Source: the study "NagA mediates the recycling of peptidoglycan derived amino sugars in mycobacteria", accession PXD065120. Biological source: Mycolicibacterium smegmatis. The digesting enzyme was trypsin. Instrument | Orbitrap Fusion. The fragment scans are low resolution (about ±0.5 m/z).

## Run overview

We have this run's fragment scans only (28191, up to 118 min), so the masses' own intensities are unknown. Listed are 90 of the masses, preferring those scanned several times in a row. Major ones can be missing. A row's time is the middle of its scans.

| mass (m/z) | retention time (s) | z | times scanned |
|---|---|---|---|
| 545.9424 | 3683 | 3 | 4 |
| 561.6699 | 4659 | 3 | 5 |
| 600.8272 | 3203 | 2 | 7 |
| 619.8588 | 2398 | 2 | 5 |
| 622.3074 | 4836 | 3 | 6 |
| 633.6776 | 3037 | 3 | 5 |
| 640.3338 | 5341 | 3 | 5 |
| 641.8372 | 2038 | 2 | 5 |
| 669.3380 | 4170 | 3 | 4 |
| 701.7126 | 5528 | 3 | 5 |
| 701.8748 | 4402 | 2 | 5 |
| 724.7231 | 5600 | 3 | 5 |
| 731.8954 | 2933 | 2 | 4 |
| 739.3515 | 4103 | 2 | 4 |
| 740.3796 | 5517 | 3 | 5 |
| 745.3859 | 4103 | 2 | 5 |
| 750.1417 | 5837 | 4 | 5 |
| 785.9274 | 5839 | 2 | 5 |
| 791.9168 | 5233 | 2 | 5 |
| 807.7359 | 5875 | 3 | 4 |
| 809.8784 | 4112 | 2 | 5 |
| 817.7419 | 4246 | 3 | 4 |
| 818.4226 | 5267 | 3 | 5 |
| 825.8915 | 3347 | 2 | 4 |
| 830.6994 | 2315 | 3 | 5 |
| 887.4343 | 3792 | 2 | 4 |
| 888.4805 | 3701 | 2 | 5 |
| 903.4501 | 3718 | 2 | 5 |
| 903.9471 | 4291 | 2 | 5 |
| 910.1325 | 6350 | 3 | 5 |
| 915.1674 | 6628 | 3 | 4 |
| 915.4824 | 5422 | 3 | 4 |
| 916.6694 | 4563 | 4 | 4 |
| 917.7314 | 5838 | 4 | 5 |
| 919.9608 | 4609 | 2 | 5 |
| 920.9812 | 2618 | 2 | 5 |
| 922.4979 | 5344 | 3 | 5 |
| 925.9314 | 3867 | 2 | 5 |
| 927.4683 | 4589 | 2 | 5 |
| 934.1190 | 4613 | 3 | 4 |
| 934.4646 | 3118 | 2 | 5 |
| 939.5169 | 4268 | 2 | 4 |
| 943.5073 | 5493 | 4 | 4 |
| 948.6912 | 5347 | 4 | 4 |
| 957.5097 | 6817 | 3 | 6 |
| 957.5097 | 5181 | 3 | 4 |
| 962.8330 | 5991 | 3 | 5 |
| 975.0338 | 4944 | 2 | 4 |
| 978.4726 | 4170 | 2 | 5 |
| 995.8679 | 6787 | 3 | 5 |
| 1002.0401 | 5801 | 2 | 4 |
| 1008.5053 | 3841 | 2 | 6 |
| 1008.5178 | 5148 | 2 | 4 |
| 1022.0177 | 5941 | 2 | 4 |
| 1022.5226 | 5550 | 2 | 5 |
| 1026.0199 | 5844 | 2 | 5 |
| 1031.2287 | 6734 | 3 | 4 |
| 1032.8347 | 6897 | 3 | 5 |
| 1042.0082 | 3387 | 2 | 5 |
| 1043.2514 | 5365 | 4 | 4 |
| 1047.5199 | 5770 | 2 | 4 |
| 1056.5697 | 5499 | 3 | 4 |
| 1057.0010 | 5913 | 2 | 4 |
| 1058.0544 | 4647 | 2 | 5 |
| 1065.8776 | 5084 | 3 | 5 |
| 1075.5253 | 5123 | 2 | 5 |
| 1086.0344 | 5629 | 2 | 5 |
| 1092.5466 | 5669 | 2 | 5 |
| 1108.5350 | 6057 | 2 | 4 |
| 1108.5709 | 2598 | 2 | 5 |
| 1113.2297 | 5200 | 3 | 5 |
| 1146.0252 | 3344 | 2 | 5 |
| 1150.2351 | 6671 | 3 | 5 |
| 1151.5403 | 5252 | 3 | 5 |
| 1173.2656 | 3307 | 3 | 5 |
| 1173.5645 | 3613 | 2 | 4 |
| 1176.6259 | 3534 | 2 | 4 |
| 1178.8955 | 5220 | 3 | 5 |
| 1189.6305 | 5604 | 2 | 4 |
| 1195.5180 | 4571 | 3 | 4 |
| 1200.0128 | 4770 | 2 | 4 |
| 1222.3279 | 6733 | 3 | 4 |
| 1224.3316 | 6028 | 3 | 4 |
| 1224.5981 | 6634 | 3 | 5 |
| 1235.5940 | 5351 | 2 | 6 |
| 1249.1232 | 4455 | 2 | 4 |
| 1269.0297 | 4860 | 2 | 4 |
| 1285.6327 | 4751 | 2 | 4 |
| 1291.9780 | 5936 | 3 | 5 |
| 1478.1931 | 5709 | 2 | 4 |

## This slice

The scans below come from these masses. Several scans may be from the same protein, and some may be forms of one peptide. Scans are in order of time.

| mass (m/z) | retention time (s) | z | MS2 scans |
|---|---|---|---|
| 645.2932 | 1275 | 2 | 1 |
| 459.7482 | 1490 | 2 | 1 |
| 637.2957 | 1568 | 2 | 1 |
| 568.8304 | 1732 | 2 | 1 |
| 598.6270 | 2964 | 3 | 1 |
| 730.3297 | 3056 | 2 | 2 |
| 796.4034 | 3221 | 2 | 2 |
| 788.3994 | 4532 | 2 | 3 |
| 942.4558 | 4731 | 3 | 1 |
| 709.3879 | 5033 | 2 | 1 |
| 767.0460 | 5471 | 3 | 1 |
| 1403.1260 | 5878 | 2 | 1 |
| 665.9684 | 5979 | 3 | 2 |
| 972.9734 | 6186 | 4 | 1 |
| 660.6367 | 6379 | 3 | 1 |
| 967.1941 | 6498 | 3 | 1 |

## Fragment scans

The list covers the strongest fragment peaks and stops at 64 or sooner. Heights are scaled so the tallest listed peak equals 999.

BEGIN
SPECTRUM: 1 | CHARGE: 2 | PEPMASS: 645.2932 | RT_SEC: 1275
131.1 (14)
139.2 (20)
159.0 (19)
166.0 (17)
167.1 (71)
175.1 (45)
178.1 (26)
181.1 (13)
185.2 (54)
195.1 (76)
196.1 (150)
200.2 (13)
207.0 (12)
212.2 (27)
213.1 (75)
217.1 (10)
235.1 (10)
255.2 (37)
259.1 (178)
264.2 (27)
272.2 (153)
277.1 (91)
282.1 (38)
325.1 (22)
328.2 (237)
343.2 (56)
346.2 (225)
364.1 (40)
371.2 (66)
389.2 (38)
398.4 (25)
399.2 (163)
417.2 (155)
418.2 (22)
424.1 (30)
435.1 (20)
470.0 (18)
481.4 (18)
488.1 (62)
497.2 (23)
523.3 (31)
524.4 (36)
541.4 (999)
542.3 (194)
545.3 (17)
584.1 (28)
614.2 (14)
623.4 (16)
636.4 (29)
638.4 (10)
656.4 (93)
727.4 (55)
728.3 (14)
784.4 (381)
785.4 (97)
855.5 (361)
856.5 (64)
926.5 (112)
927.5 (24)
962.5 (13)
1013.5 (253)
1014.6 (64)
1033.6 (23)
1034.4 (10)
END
Candidate: EM[Oxidation]SAAGADPTAPR 99%
Protein: Ferritin BfrB (bfrB, A0R647)
Fragment ions:
mz,ion
175.1,y(1)
255.2,y(2)-NH3
259.1,b(2)-H2O
272.2,y(2)
277.1,b(2)
343.2,y(3)
346.2,b(3)-H2O
364.1,b(3)
417.2,b(4)-H2O
435.1,b(4)
523.3,y(5)-H2O
524.4,y(5)-NH3
541.4,y(5)
542.3,y(5) isotope
545.3,b(6)-H2O
636.4,precursor-H2O 2+
638.4,y(6)-H2O
656.4,y(6)
727.4,y(7)
728.3,y(7) isotope
784.4,y(8)
785.4,y(8) isotope
855.5,y(9)
856.5,y(9) isotope
926.5,y(10)
927.5,y(10) isotope
1013.5,y(11)
1014.6,y(11) isotope

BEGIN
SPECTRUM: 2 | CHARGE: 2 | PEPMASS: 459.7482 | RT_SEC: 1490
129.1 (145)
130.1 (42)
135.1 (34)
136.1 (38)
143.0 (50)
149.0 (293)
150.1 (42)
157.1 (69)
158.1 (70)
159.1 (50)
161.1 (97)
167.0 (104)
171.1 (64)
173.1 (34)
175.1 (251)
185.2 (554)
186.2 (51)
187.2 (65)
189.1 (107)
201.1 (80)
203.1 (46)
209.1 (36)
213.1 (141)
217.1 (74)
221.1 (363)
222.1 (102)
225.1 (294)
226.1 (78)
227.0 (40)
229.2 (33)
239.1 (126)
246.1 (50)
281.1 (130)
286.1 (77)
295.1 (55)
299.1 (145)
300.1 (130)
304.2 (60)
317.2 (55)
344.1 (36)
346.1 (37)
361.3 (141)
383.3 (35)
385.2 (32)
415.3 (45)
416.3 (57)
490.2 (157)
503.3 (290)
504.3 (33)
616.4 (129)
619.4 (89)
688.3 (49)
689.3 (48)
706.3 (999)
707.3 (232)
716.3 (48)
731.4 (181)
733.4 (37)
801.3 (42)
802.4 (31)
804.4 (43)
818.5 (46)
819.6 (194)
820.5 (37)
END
Candidate: VLSEESVR 99%
Protein: Beta-lactamase (MSMEG_3040, A0QWR8)
Fragment ions:
mz,ion
157.1,y(1)-H2O
158.1,y(1)-NH3
175.1,y(1)
185.2,a(2)
213.1,b(2)
361.3,y(3)
490.2,y(4)
619.4,y(5)
688.3,y(6)-H2O
706.3,y(6)
707.3,y(6) isotope
716.3,a(7)
801.3,y(7)-H2O
819.6,y(7)
820.5,y(7) isotope

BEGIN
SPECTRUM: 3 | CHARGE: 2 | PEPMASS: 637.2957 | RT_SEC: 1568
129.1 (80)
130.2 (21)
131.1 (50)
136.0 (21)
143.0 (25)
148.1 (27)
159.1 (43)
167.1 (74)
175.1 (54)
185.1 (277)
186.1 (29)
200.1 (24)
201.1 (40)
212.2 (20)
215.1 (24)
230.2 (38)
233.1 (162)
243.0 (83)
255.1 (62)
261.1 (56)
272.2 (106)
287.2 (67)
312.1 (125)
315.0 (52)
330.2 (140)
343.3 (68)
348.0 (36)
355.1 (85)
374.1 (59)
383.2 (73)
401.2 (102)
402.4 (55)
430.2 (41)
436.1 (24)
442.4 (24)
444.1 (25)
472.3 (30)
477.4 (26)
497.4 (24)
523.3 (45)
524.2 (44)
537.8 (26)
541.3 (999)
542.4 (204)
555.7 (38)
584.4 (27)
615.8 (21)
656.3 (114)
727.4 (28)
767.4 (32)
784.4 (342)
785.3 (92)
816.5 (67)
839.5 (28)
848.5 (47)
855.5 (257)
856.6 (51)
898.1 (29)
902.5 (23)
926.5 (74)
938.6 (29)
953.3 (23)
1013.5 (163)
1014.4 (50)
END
Compared with scan 1, the neutral mass is about 15.99 Da lighter. The peaks in common include that scan's y(3), y(5), y(6), y(7), y(8), y(9), y(10) and y(11). Shifted by that mass: scan 1's b(2) to 261.1.
Candidate: EMSAAGADPTAPR 99%
Protein: Ferritin BfrB (bfrB, A0R647)
Fragment ions:
mz,ion
175.1,y(1)
233.1,a(2)
243.0,b(2)-H2O
255.1,y(2)-NH3
261.1,b(2)
272.2,y(2)
330.2,b(3)-H2O
343.3,y(3)
401.2,b(4)-H2O
472.3,b(5)-H2O
523.3,y(5)-H2O
541.3,y(5)
542.4,y(5) isotope
656.3,y(6)
727.4,y(7)
767.4,y(8)-NH3
784.4,y(8)
785.3,y(8) isotope
855.5,y(9)
856.6,y(9) isotope
926.5,y(10)
1013.5,y(11)
1014.4,y(11) isotope

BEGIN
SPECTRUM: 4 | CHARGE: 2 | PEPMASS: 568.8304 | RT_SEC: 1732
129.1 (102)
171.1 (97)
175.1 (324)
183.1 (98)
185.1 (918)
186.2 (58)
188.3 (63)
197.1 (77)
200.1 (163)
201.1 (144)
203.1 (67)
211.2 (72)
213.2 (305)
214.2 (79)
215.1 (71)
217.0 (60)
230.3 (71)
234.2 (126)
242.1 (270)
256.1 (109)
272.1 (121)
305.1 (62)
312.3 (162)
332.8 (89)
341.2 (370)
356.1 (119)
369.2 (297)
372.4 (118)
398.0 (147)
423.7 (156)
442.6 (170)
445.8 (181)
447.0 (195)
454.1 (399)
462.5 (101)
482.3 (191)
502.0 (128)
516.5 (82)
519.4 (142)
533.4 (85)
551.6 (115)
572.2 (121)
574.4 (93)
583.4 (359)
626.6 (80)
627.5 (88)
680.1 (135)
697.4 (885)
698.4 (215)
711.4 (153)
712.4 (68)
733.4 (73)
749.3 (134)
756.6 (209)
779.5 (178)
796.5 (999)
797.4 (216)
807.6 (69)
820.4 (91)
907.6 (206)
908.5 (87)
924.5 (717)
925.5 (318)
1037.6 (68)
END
Candidate: VLQVNTLGHR 99%
Protein: Beta-lactamase (MSMEG_3040, A0QWR8)
Fragment ions:
mz,ion
175.1,y(1)
185.1,a(2)
213.2,b(2)
312.3,y(2)
341.2,b(3)
369.2,y(3)
482.3,y(4)
519.4,y(9) 2+
583.4,y(5)
697.4,y(6)
698.4,y(6) isotope
779.5,y(7)-NH3
796.5,y(7)
797.4,y(7) isotope
807.6,b(8)-H2O
924.5,y(8)
925.5,y(8) isotope
1037.6,y(9)

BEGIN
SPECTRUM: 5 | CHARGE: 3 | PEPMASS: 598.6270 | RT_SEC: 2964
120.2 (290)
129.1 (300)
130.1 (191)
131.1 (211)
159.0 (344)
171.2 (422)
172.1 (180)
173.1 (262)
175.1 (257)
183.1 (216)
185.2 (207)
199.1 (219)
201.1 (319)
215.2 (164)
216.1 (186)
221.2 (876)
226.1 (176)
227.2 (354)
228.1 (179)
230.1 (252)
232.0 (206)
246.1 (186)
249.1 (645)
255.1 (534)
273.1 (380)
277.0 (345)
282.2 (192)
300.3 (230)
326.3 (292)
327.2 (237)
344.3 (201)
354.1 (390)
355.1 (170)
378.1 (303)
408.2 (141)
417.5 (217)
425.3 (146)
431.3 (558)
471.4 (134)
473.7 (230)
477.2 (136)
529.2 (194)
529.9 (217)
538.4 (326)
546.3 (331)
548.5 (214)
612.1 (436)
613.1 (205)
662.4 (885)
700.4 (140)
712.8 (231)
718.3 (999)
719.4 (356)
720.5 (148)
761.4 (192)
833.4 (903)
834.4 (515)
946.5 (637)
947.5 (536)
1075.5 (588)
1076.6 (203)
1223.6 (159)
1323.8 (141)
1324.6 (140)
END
Candidate: GGGTVVTFELDGDDGKAR 99%
Protein: O-succinylhomoserine sulfhydrylase (metZ, I7FEA6)
Fragment ions:
mz,ion
120.2,immonium F
175.1,y(1)
216.1,y(4) 2+
246.1,y(2)
255.1,b(4)-H2O
273.1,b(4)
408.2,y(11) 3+ or y(8)-H2O 2+
417.5,y(8) 2+
431.3,y(4)
471.4,b(6)
473.7,y(9) 2+
529.2,y(5)-NH3 or y(10)-H2O 2+
529.9,b(11)-H2O 2+ or y(10)-NH3 2+
538.4,y(10) 2+
546.3,y(5)
612.1,y(11) 2+
662.4,y(12) 2+
700.4,y(7)-H2O
718.3,y(7)
761.4,y(14) 2+
833.4,y(8)
834.4,y(8) isotope
946.5,y(9)
1075.5,y(10)
1323.8,y(12)
1324.6,y(12) isotope

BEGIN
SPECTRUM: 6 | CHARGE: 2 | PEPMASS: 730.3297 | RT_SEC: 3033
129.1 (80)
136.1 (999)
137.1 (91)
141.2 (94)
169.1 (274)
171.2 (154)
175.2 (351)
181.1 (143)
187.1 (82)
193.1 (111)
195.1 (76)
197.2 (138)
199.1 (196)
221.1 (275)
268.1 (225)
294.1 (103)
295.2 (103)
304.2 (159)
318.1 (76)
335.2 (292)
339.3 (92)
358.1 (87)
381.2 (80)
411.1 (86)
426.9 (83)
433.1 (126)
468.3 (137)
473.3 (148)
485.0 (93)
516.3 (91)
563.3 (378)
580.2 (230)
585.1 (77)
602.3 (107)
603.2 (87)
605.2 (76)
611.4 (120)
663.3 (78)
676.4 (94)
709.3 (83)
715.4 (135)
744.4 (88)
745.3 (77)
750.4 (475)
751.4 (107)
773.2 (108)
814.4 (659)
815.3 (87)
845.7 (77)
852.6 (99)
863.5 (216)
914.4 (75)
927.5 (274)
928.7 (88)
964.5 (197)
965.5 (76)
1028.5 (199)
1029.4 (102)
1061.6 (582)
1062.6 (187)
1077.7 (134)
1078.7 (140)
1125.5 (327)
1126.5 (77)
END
Candidate: YGNPTISM[Oxidation]FEER 99%
Protein: O-succinylhomoserine sulfhydrylase (metZ, I7FEA6)
Fragment ions:
mz,ion
175.2,y(1)
193.1,a(2)
221.1,b(2)
304.2,y(2)
318.1,b(3)-NH3
335.2,b(3)
433.1,y(3)
516.3,b(5)-NH3
563.3,y(9) 2+ or y(4)-NH3
580.2,y(4)
709.3,y(5)-H2O
715.4,b(7)-H2O
814.4,y(6)
815.3,y(6) isotope
927.5,y(7)
928.7,y(7) isotope
1028.5,y(8)
1029.4,y(8) isotope
1125.5,y(9)
1126.5,y(9) isotope

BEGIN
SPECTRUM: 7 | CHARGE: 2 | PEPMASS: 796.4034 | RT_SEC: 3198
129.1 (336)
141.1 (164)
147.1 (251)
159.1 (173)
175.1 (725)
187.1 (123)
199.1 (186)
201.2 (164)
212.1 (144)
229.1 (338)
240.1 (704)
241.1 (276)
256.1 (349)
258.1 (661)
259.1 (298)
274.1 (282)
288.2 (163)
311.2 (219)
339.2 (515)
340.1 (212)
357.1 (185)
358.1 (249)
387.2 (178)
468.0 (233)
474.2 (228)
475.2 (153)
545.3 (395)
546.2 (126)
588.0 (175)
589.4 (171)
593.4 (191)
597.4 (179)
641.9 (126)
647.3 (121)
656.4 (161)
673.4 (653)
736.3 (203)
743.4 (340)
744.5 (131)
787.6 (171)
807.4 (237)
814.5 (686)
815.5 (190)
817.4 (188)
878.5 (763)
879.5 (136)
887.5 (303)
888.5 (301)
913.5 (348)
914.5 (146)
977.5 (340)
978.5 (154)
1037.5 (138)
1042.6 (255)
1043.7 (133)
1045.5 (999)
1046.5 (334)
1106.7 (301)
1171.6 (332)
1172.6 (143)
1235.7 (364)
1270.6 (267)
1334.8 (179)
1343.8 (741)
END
Candidate: EQVEEVAAM[Oxidation]TTLVR 99%
Protein: Ferritin BfrB (bfrB, A0R647)
Fragment ions:
mz,ion
175.1,y(1)
240.1,b(2)-H2O
256.1,y(2)-H2O
258.1,b(2)
274.1,y(2)
339.2,b(3)-H2O
357.1,b(3)
387.2,y(3)
589.4,y(5)
597.4,b(5)-H2O
736.3,y(6)
787.6,precursor-H2O 2+
807.4,y(7)
878.5,y(8)
879.5,y(8) isotope
977.5,y(9)
978.5,y(9) isotope
1106.7,y(10)
1235.7,y(11)
1334.8,y(12)

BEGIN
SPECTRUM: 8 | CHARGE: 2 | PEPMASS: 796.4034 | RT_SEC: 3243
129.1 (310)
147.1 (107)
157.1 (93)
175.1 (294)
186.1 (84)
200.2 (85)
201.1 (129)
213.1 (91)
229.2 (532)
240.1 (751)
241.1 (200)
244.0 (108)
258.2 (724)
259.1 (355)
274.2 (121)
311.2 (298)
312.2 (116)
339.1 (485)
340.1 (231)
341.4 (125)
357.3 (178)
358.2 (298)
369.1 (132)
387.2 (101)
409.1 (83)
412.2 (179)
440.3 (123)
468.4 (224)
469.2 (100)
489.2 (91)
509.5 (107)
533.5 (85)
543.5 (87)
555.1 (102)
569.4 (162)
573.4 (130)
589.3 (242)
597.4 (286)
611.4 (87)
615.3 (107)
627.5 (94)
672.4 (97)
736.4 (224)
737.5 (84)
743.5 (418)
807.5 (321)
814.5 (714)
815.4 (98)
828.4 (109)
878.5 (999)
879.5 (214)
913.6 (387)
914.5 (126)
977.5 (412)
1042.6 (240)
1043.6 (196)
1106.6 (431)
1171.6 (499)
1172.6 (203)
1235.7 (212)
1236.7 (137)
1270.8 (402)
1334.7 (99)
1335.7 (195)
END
Same precursor as scan 7. Recurring here: that scan's y(5), y(6), y(7), y(8), y(9), y(10), y(11) and y(12).
Candidate: EQVEEVAAM[Oxidation]TTLVR 99%
Protein: Ferritin BfrB (bfrB, A0R647)
Fragment ions:
mz,ion
157.1,y(1)-H2O
175.1,y(1)
240.1,b(2)-H2O
258.2,b(2)
274.2,y(2)
339.1,b(3)-H2O
357.3,b(3)
387.2,y(3)
489.2,y(9) 2+
589.3,y(5)
597.4,b(5)-H2O
615.3,b(5)
736.4,y(6)
737.5,y(6) isotope
807.5,y(7)
878.5,y(8)
879.5,y(8) isotope
977.5,y(9)
1106.6,y(10)
1235.7,y(11)
1236.7,y(11) isotope
1334.7,y(12)

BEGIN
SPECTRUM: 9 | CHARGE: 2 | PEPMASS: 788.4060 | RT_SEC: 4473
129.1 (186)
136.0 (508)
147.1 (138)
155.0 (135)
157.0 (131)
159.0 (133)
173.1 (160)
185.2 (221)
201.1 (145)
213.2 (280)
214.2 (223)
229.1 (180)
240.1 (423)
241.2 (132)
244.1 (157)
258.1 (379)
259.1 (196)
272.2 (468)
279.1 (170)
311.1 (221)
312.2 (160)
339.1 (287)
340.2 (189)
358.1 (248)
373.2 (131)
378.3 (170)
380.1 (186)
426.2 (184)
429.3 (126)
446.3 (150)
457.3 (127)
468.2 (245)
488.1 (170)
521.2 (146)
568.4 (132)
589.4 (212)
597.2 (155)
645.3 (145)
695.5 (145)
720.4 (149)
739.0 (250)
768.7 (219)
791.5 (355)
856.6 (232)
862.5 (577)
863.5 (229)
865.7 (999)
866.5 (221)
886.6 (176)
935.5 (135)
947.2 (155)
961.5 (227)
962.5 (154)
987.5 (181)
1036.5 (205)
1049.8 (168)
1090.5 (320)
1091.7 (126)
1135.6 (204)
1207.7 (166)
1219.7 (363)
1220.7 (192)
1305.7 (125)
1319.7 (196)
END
Compared with scan 7, the neutral mass is about 15.99 Da lighter. The peaks in common include that scan's b(2) and y(5). Moved by the same mass: scan 7's y(6) to 720.4, y(7) to 791.5, y(8) to 862.5, y(9) to 961.5, y(10) to 1090.5.
Candidate: EQVEEVAAMTTLVR 99%
Protein: Ferritin BfrB (bfrB, A0R647)
Fragment ions:
mz,ion
240.1,b(2)-H2O
258.1,b(2)
339.1,b(3)-H2O
468.2,b(4)-H2O
589.4,y(5)
597.2,b(5)-H2O
720.4,y(6)
791.5,y(7)
862.5,y(8)
863.5,y(8) isotope
961.5,y(9)
962.5,y(9) isotope
987.5,b(9)
1090.5,y(10)
1091.7,y(10) isotope
1219.7,y(11)
1220.7,y(11) isotope

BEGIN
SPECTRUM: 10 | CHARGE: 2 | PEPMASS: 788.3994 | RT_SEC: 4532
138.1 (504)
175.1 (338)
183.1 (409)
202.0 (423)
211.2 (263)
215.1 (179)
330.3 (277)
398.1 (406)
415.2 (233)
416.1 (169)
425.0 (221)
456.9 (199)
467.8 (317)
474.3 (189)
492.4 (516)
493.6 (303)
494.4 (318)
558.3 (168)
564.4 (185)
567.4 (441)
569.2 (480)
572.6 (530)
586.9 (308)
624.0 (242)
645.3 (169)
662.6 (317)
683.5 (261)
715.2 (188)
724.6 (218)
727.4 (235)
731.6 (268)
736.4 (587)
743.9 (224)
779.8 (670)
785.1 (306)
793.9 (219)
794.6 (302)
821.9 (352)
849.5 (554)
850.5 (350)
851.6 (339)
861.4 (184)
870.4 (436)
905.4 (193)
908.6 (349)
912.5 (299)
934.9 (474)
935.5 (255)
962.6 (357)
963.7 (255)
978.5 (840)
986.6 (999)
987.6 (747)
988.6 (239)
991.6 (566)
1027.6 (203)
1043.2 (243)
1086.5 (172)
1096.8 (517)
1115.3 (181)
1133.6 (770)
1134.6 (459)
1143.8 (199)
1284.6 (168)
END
Candidate: AGSNLFHIEDFVAR 99%
Protein: Ferritin BfrB (bfrB, A0R647)
Fragment ions:
mz,ion
175.1,y(1)
330.3,b(4)
415.2,a(5)
474.3,y(4)-H2O
492.4,y(4)
567.4,y(9) 2+
624.0,y(10) 2+
724.6,y(12) 2+
727.4,b(7)
736.4,y(6)
779.8,precursor-H2O 2+
849.5,y(7)
850.5,y(7) isotope
986.6,y(8)
987.6,y(8) isotope
1133.6,y(9)
1134.6,y(9) isotope

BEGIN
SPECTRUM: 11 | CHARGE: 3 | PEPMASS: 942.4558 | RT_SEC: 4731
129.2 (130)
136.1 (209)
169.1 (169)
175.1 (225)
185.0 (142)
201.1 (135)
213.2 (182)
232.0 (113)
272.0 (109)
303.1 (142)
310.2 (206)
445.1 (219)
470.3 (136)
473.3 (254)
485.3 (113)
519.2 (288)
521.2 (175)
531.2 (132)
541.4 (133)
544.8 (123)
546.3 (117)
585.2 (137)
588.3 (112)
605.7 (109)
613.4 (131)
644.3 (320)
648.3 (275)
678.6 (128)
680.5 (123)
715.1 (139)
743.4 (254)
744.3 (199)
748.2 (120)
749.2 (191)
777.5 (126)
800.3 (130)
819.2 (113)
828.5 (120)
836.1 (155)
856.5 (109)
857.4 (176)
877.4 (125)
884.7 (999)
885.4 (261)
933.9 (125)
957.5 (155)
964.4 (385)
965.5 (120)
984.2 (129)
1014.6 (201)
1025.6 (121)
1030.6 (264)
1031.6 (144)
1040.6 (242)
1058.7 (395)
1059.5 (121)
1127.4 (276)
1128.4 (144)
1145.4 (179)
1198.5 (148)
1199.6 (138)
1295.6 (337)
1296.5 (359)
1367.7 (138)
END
Candidate: YRPNIVITTPPDYPAYSENDWTGR 99%
Protein: Mosc domain protein (MSMEG_0146, A0QNS4)
Fragment ions:
mz,ion
136.1,immonium Y
175.1,y(1)
232.0,y(2)
303.1,b(2)-NH3
519.2,y(4)
531.2,b(4)
644.3,b(5)
648.3,y(11) 2+
743.4,b(6)
748.2,y(6)
828.5,a(7)
836.1,y(14) 2+
856.5,b(7)
877.4,y(7)
884.7,y(15) 2+
957.5,b(8)
964.4,y(8)
965.5,y(8) isotope
1030.6,a(9) or b(18)-H2O 2+
1040.6,b(9)-H2O
1058.7,b(9)
1059.5,b(9) isotope
1127.4,y(9)
1128.4,y(9) isotope
1198.5,y(10)
1199.6,y(10) isotope
1295.6,y(11)
1367.7,b(12)

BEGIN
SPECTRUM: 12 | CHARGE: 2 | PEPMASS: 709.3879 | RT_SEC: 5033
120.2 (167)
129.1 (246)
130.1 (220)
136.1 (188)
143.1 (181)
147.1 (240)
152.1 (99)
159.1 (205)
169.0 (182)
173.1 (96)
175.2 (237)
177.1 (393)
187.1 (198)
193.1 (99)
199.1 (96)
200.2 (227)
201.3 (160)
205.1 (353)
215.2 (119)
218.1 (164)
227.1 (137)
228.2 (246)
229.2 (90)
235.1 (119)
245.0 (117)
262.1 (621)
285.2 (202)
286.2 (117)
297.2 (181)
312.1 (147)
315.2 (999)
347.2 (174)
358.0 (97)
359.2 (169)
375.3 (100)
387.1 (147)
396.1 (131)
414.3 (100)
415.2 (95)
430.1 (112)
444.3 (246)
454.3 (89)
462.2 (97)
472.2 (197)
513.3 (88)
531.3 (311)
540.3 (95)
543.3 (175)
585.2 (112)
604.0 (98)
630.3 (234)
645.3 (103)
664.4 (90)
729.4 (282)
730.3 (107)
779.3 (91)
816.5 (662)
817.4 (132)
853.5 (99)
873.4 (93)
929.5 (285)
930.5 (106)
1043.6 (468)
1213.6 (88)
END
Candidate: GFGLNLSVVTDPAK 99%
Protein: Beta-lactamase (MSMEG_3040, A0QWR8)
Fragment ions:
mz,ion
120.2,immonium F
129.1,y(1)-H2O
147.1,y(1)
177.1,a(2)
187.1,b(2)-H2O
200.2,y(2)-H2O
205.1,b(2)
218.1,y(2)
262.1,b(3)
297.2,y(3)-H2O
315.2,y(3)
347.2,a(4)
375.3,b(4)
430.1,y(4)
472.2,b(5)-NH3
513.3,y(5)-H2O or y(10)-H2O 2+
531.3,y(5)
630.3,y(6)
729.4,y(7)
730.3,y(7) isotope
816.5,y(8)
817.4,y(8) isotope
929.5,y(9)
930.5,y(9) isotope
1043.6,y(10)
1213.6,y(12)

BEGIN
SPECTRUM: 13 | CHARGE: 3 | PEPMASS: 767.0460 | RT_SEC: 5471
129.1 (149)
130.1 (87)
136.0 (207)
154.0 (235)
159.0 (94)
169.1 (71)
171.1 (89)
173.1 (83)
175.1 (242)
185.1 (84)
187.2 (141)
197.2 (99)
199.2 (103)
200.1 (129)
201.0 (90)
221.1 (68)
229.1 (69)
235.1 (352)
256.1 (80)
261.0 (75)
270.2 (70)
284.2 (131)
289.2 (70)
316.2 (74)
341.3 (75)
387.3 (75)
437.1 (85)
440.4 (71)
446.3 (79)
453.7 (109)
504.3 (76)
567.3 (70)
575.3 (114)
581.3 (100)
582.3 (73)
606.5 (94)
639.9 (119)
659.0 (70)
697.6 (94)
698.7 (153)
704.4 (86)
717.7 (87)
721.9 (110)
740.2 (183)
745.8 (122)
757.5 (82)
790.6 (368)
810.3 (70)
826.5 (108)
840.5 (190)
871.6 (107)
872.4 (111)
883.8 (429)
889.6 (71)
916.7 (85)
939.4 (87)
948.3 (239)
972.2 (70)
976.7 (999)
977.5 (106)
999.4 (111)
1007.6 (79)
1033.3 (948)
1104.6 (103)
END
Candidate: SM[Oxidation]LGESVTSLEVYLGGVDRDR 99%
Protein: Mosc domain protein (MSMEG_0146, A0QNS4)
Fragment ions:
mz,ion
136.0,immonium Y
175.1,y(1)
235.1,b(2)
387.3,b(4)-H2O
446.3,y(3)
575.3,y(10) 2+
639.9,y(11) 2+
740.2,y(13) 2+
790.6,y(14) 2+
883.8,y(16) 2+
948.3,y(17) 2+
976.7,y(18) 2+
1033.3,y(19) 2+

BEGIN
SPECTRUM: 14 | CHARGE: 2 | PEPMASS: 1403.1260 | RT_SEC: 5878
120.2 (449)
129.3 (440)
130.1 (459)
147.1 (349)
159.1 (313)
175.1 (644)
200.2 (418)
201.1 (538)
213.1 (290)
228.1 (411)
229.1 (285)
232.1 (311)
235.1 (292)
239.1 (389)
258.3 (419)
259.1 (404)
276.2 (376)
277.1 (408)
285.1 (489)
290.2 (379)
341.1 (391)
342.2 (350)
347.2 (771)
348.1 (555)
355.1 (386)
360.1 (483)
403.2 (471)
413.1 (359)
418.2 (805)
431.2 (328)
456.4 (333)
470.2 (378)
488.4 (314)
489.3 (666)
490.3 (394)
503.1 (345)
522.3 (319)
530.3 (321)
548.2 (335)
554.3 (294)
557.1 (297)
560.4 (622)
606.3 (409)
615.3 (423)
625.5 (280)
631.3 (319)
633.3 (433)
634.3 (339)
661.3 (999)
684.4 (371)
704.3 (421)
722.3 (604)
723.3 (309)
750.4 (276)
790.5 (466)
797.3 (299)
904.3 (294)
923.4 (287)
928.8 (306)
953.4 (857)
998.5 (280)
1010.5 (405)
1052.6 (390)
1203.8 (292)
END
Candidate: SGFEETAEAM[Oxidation]YLTSGYVYETAAAAEK 90%
Protein: O-succinylhomoserine sulfhydrylase (metZ, I7FEA6)
Fragment ions:
mz,ion
120.2,immonium F
147.1,y(1)
276.2,y(2)
347.2,y(3)
403.2,b(4)-H2O
418.2,y(4)
489.3,y(5)
560.4,y(6)
633.3,b(6)-H2O
661.3,y(7)
704.3,b(7)-H2O
722.3,b(7)
723.3,b(7) isotope
790.5,y(8)
904.3,b(9)-H2O
953.4,y(9)
1052.6,y(10)

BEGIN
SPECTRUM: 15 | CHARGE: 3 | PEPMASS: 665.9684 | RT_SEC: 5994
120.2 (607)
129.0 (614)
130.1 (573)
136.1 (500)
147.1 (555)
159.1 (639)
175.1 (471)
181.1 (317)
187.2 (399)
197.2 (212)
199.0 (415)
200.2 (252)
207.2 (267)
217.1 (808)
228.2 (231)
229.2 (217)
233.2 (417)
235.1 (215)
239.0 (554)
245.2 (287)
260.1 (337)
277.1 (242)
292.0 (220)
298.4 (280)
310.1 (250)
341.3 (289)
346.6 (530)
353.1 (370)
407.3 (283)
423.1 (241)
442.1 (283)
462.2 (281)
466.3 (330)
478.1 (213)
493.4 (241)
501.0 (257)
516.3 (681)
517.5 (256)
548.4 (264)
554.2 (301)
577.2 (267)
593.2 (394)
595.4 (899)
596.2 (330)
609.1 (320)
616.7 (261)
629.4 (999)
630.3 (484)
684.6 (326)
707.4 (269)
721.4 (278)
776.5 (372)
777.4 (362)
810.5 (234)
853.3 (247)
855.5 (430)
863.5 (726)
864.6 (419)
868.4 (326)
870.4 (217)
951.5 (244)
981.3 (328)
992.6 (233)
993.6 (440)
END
Candidate: DEGDHLGEQFM[Oxidation]QWFLK 99%
Protein: Ferritin BfrB (bfrB, A0R647)
Fragment ions:
mz,ion
120.2,immonium F
129.0,y(1)-H2O
147.1,y(1)
159.1,immonium W
217.1,a(2)
245.2,b(2)
260.1,y(2)
407.3,y(3)
554.2,b(5)
593.2,y(4)
721.4,y(5)
853.3,b(8)
868.4,y(6)
981.3,b(9)

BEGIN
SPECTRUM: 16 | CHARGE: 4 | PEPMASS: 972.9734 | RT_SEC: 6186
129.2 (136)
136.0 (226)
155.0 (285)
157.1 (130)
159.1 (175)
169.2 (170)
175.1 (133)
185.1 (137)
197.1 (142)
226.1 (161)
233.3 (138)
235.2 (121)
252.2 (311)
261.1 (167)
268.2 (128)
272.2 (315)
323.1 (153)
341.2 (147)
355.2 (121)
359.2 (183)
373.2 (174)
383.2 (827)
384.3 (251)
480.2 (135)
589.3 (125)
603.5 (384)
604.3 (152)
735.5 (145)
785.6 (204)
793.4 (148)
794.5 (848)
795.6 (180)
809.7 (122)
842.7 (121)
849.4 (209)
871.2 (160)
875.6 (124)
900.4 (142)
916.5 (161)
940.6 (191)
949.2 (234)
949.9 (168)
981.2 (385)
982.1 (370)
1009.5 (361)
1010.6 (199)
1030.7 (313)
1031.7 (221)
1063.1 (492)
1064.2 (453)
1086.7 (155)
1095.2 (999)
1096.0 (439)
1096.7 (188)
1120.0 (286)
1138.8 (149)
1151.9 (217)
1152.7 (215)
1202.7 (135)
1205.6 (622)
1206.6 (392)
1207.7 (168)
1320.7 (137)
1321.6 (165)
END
Candidate: NHAM[Oxidation]M[Oxidation]LVQYLLDRDVEVEIPGIDPVC[Carbamidomethyl]NNFTTPR 99%
Protein: Ferritin BfrB (bfrB, A0R647)
Fragment ions:
mz,ion
136.0,immonium Y
157.1,y(1)-H2O
175.1,y(1)
252.2,b(2)
272.2,y(2)
323.1,b(3)
373.2,y(3)
603.5,y(10) 2+
735.5,y(6)
794.5,y(14) 2+
849.4,y(7)
916.5,b(15) 2+
981.2,b(16) 2+
1009.5,y(8)
1010.6,y(8) isotope
1030.7,b(17) 2+
1095.2,b(18) 2+
1151.9,b(19) 2+
1205.6,y(10)
1206.6,y(10) isotope
1320.7,y(11)

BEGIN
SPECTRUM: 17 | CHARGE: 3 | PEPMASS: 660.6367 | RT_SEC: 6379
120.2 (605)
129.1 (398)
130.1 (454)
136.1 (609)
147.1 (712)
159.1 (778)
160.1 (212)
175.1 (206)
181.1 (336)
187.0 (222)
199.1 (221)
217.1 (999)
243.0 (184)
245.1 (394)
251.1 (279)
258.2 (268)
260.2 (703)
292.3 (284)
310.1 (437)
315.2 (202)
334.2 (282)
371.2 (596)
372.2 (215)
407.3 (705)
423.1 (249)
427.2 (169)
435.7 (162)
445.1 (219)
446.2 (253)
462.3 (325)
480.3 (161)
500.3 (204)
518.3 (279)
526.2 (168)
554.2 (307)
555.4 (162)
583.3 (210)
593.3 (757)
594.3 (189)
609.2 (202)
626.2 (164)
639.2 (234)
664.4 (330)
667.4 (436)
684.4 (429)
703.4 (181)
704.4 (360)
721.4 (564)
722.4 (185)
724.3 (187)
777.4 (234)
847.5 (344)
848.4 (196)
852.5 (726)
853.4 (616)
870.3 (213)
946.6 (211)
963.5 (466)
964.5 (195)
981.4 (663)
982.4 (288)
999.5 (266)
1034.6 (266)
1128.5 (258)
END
Against scan 15, the neutral mass is about 16.00 Da lighter. The peaks in common include that scan's b(2), b(5), b(9), y(1), y(2), y(3), y(4) and y(5). Shifted by that mass: scan 15's y(6) to 852.5.
Candidate: DEGDHLGEQFMQWFLK 99%
Protein: Ferritin BfrB (bfrB, A0R647)
Fragment ions:
mz,ion
120.2,immonium F
129.1,y(1)-H2O
147.1,y(1)
159.1,immonium W
217.1,a(2)
245.1,b(2)
260.2,y(2)
334.2,b(6) 2+
407.3,y(3)
427.2,b(8) 2+
500.3,y(7) 2+
526.2,a(5)
554.2,b(5)
593.3,y(4)
594.3,y(4) isotope
667.4,b(6)
703.4,y(5)-H2O
721.4,y(5)
722.4,y(5) isotope
724.3,b(7)
852.5,y(6)
981.4,b(9)
982.4,b(9) isotope
999.5,y(7)
1128.5,b(10)

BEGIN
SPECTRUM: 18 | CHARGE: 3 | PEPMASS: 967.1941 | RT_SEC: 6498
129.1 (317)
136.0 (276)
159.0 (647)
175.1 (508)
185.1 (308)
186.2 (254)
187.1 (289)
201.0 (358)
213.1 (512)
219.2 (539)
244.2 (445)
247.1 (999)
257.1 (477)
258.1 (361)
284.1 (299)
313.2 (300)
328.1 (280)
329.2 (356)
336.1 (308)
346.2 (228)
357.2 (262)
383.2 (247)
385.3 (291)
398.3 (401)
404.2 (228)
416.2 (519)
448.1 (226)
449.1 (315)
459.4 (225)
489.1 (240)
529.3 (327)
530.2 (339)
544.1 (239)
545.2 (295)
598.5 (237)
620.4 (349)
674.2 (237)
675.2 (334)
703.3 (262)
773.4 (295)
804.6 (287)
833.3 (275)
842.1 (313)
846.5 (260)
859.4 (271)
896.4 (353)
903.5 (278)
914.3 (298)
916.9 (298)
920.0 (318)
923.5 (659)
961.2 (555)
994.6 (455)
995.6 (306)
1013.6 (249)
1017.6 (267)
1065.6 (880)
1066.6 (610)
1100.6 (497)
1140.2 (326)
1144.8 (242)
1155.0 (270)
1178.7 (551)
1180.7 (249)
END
Candidate: VFVTGASGFIGSAVADELIAAGHTVIGLAR 90%
Protein: NAD-dependent epimerase/dehydratase (MSMEG_3470, A0QXY6)
Fragment ions:
mz,ion
175.1,y(1)
219.2,a(2)
247.1,b(2)
328.1,b(3)-H2O
346.2,b(3)
398.3,y(4)-H2O
416.2,y(4)
529.3,y(5)
923.5,y(9)
994.6,y(10)
995.6,y(10) isotope
1017.6,b(22) 2+ or y(21) 2+
1065.6,y(11)
1066.6,y(11) isotope
1178.7,y(12)

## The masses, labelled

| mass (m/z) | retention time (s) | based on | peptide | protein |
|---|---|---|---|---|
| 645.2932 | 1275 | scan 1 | EM[Oxidation]SAAGADPTAPR | bfrB |
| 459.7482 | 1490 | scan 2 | VLSEESVR | Beta-lactamase (A0QWR8) |
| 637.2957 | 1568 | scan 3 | EMSAAGADPTAPR | bfrB |
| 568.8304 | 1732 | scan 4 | VLQVNTLGHR | Beta-lactamase (A0QWR8) |
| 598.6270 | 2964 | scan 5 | GGGTVVTFELDGDDGKAR | metZ |
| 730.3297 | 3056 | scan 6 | YGNPTISM[Oxidation]FEER | metZ |
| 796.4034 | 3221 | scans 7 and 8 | EQVEEVAAM[Oxidation]TTLVR | bfrB |
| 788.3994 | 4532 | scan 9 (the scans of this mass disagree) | EQVEEVAAMTTLVR | bfrB |
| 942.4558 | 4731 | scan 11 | YRPNIVITTPPDYPAYSENDWTGR | Mosc domain protein (A0QNS4) |
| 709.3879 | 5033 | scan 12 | GFGLNLSVVTDPAK | Beta-lactamase (A0QWR8) |
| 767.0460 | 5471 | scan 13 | SM[Oxidation]LGESVTSLEVYLGGVDRDR | Mosc domain protein (A0QNS4) |
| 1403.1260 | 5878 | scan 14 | SGFEETAEAM[Oxidation]YLTSGYVYETAAAAEK | metZ |
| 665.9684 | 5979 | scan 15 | DEGDHLGEQFM[Oxidation]QWFLK | bfrB |
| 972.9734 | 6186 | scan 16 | NHAM[Oxidation]M[Oxidation]LVQYLLDRDVEVEIPGIDPVC[Carbamidomethyl]NNFTTPR | bfrB |
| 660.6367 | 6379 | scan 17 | DEGDHLGEQFMQWFLK | bfrB |
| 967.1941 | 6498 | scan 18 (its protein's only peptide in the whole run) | VFVTGASGFIGSAVADELIAAGHTVIGLAR | NAD-dependent epimerase/dehydratase (A0QXY6) (rests on one peptide) |

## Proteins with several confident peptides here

- Scans 1, 3, 7, 8, 9, 10, 15, 16 and 17: 5 peptides of Ferritin BfrB (bfrB, A0R647). These scans cover residues 57-89, 115-144 and 149-175 of its 181 residues.
- Scans 2, 4 and 12: 3 peptides of Beta-lactamase (MSMEG_3040, A0QWR8). These scans cover residues 32-41, 278-285 and 311-324 of its 400 residues.
- Scans 5, 6 and 14: 3 peptides of O-succinylhomoserine sulfhydrylase (metZ, I7FEA6). These scans cover residues 32-57, 71-82 and 317-334 of its 405 residues.
- Scans 11 and 13: 2 peptides of Mosc domain protein (MSMEG_0146, A0QNS4). These scans cover residues 18-38 and 173-196 of its 272 residues.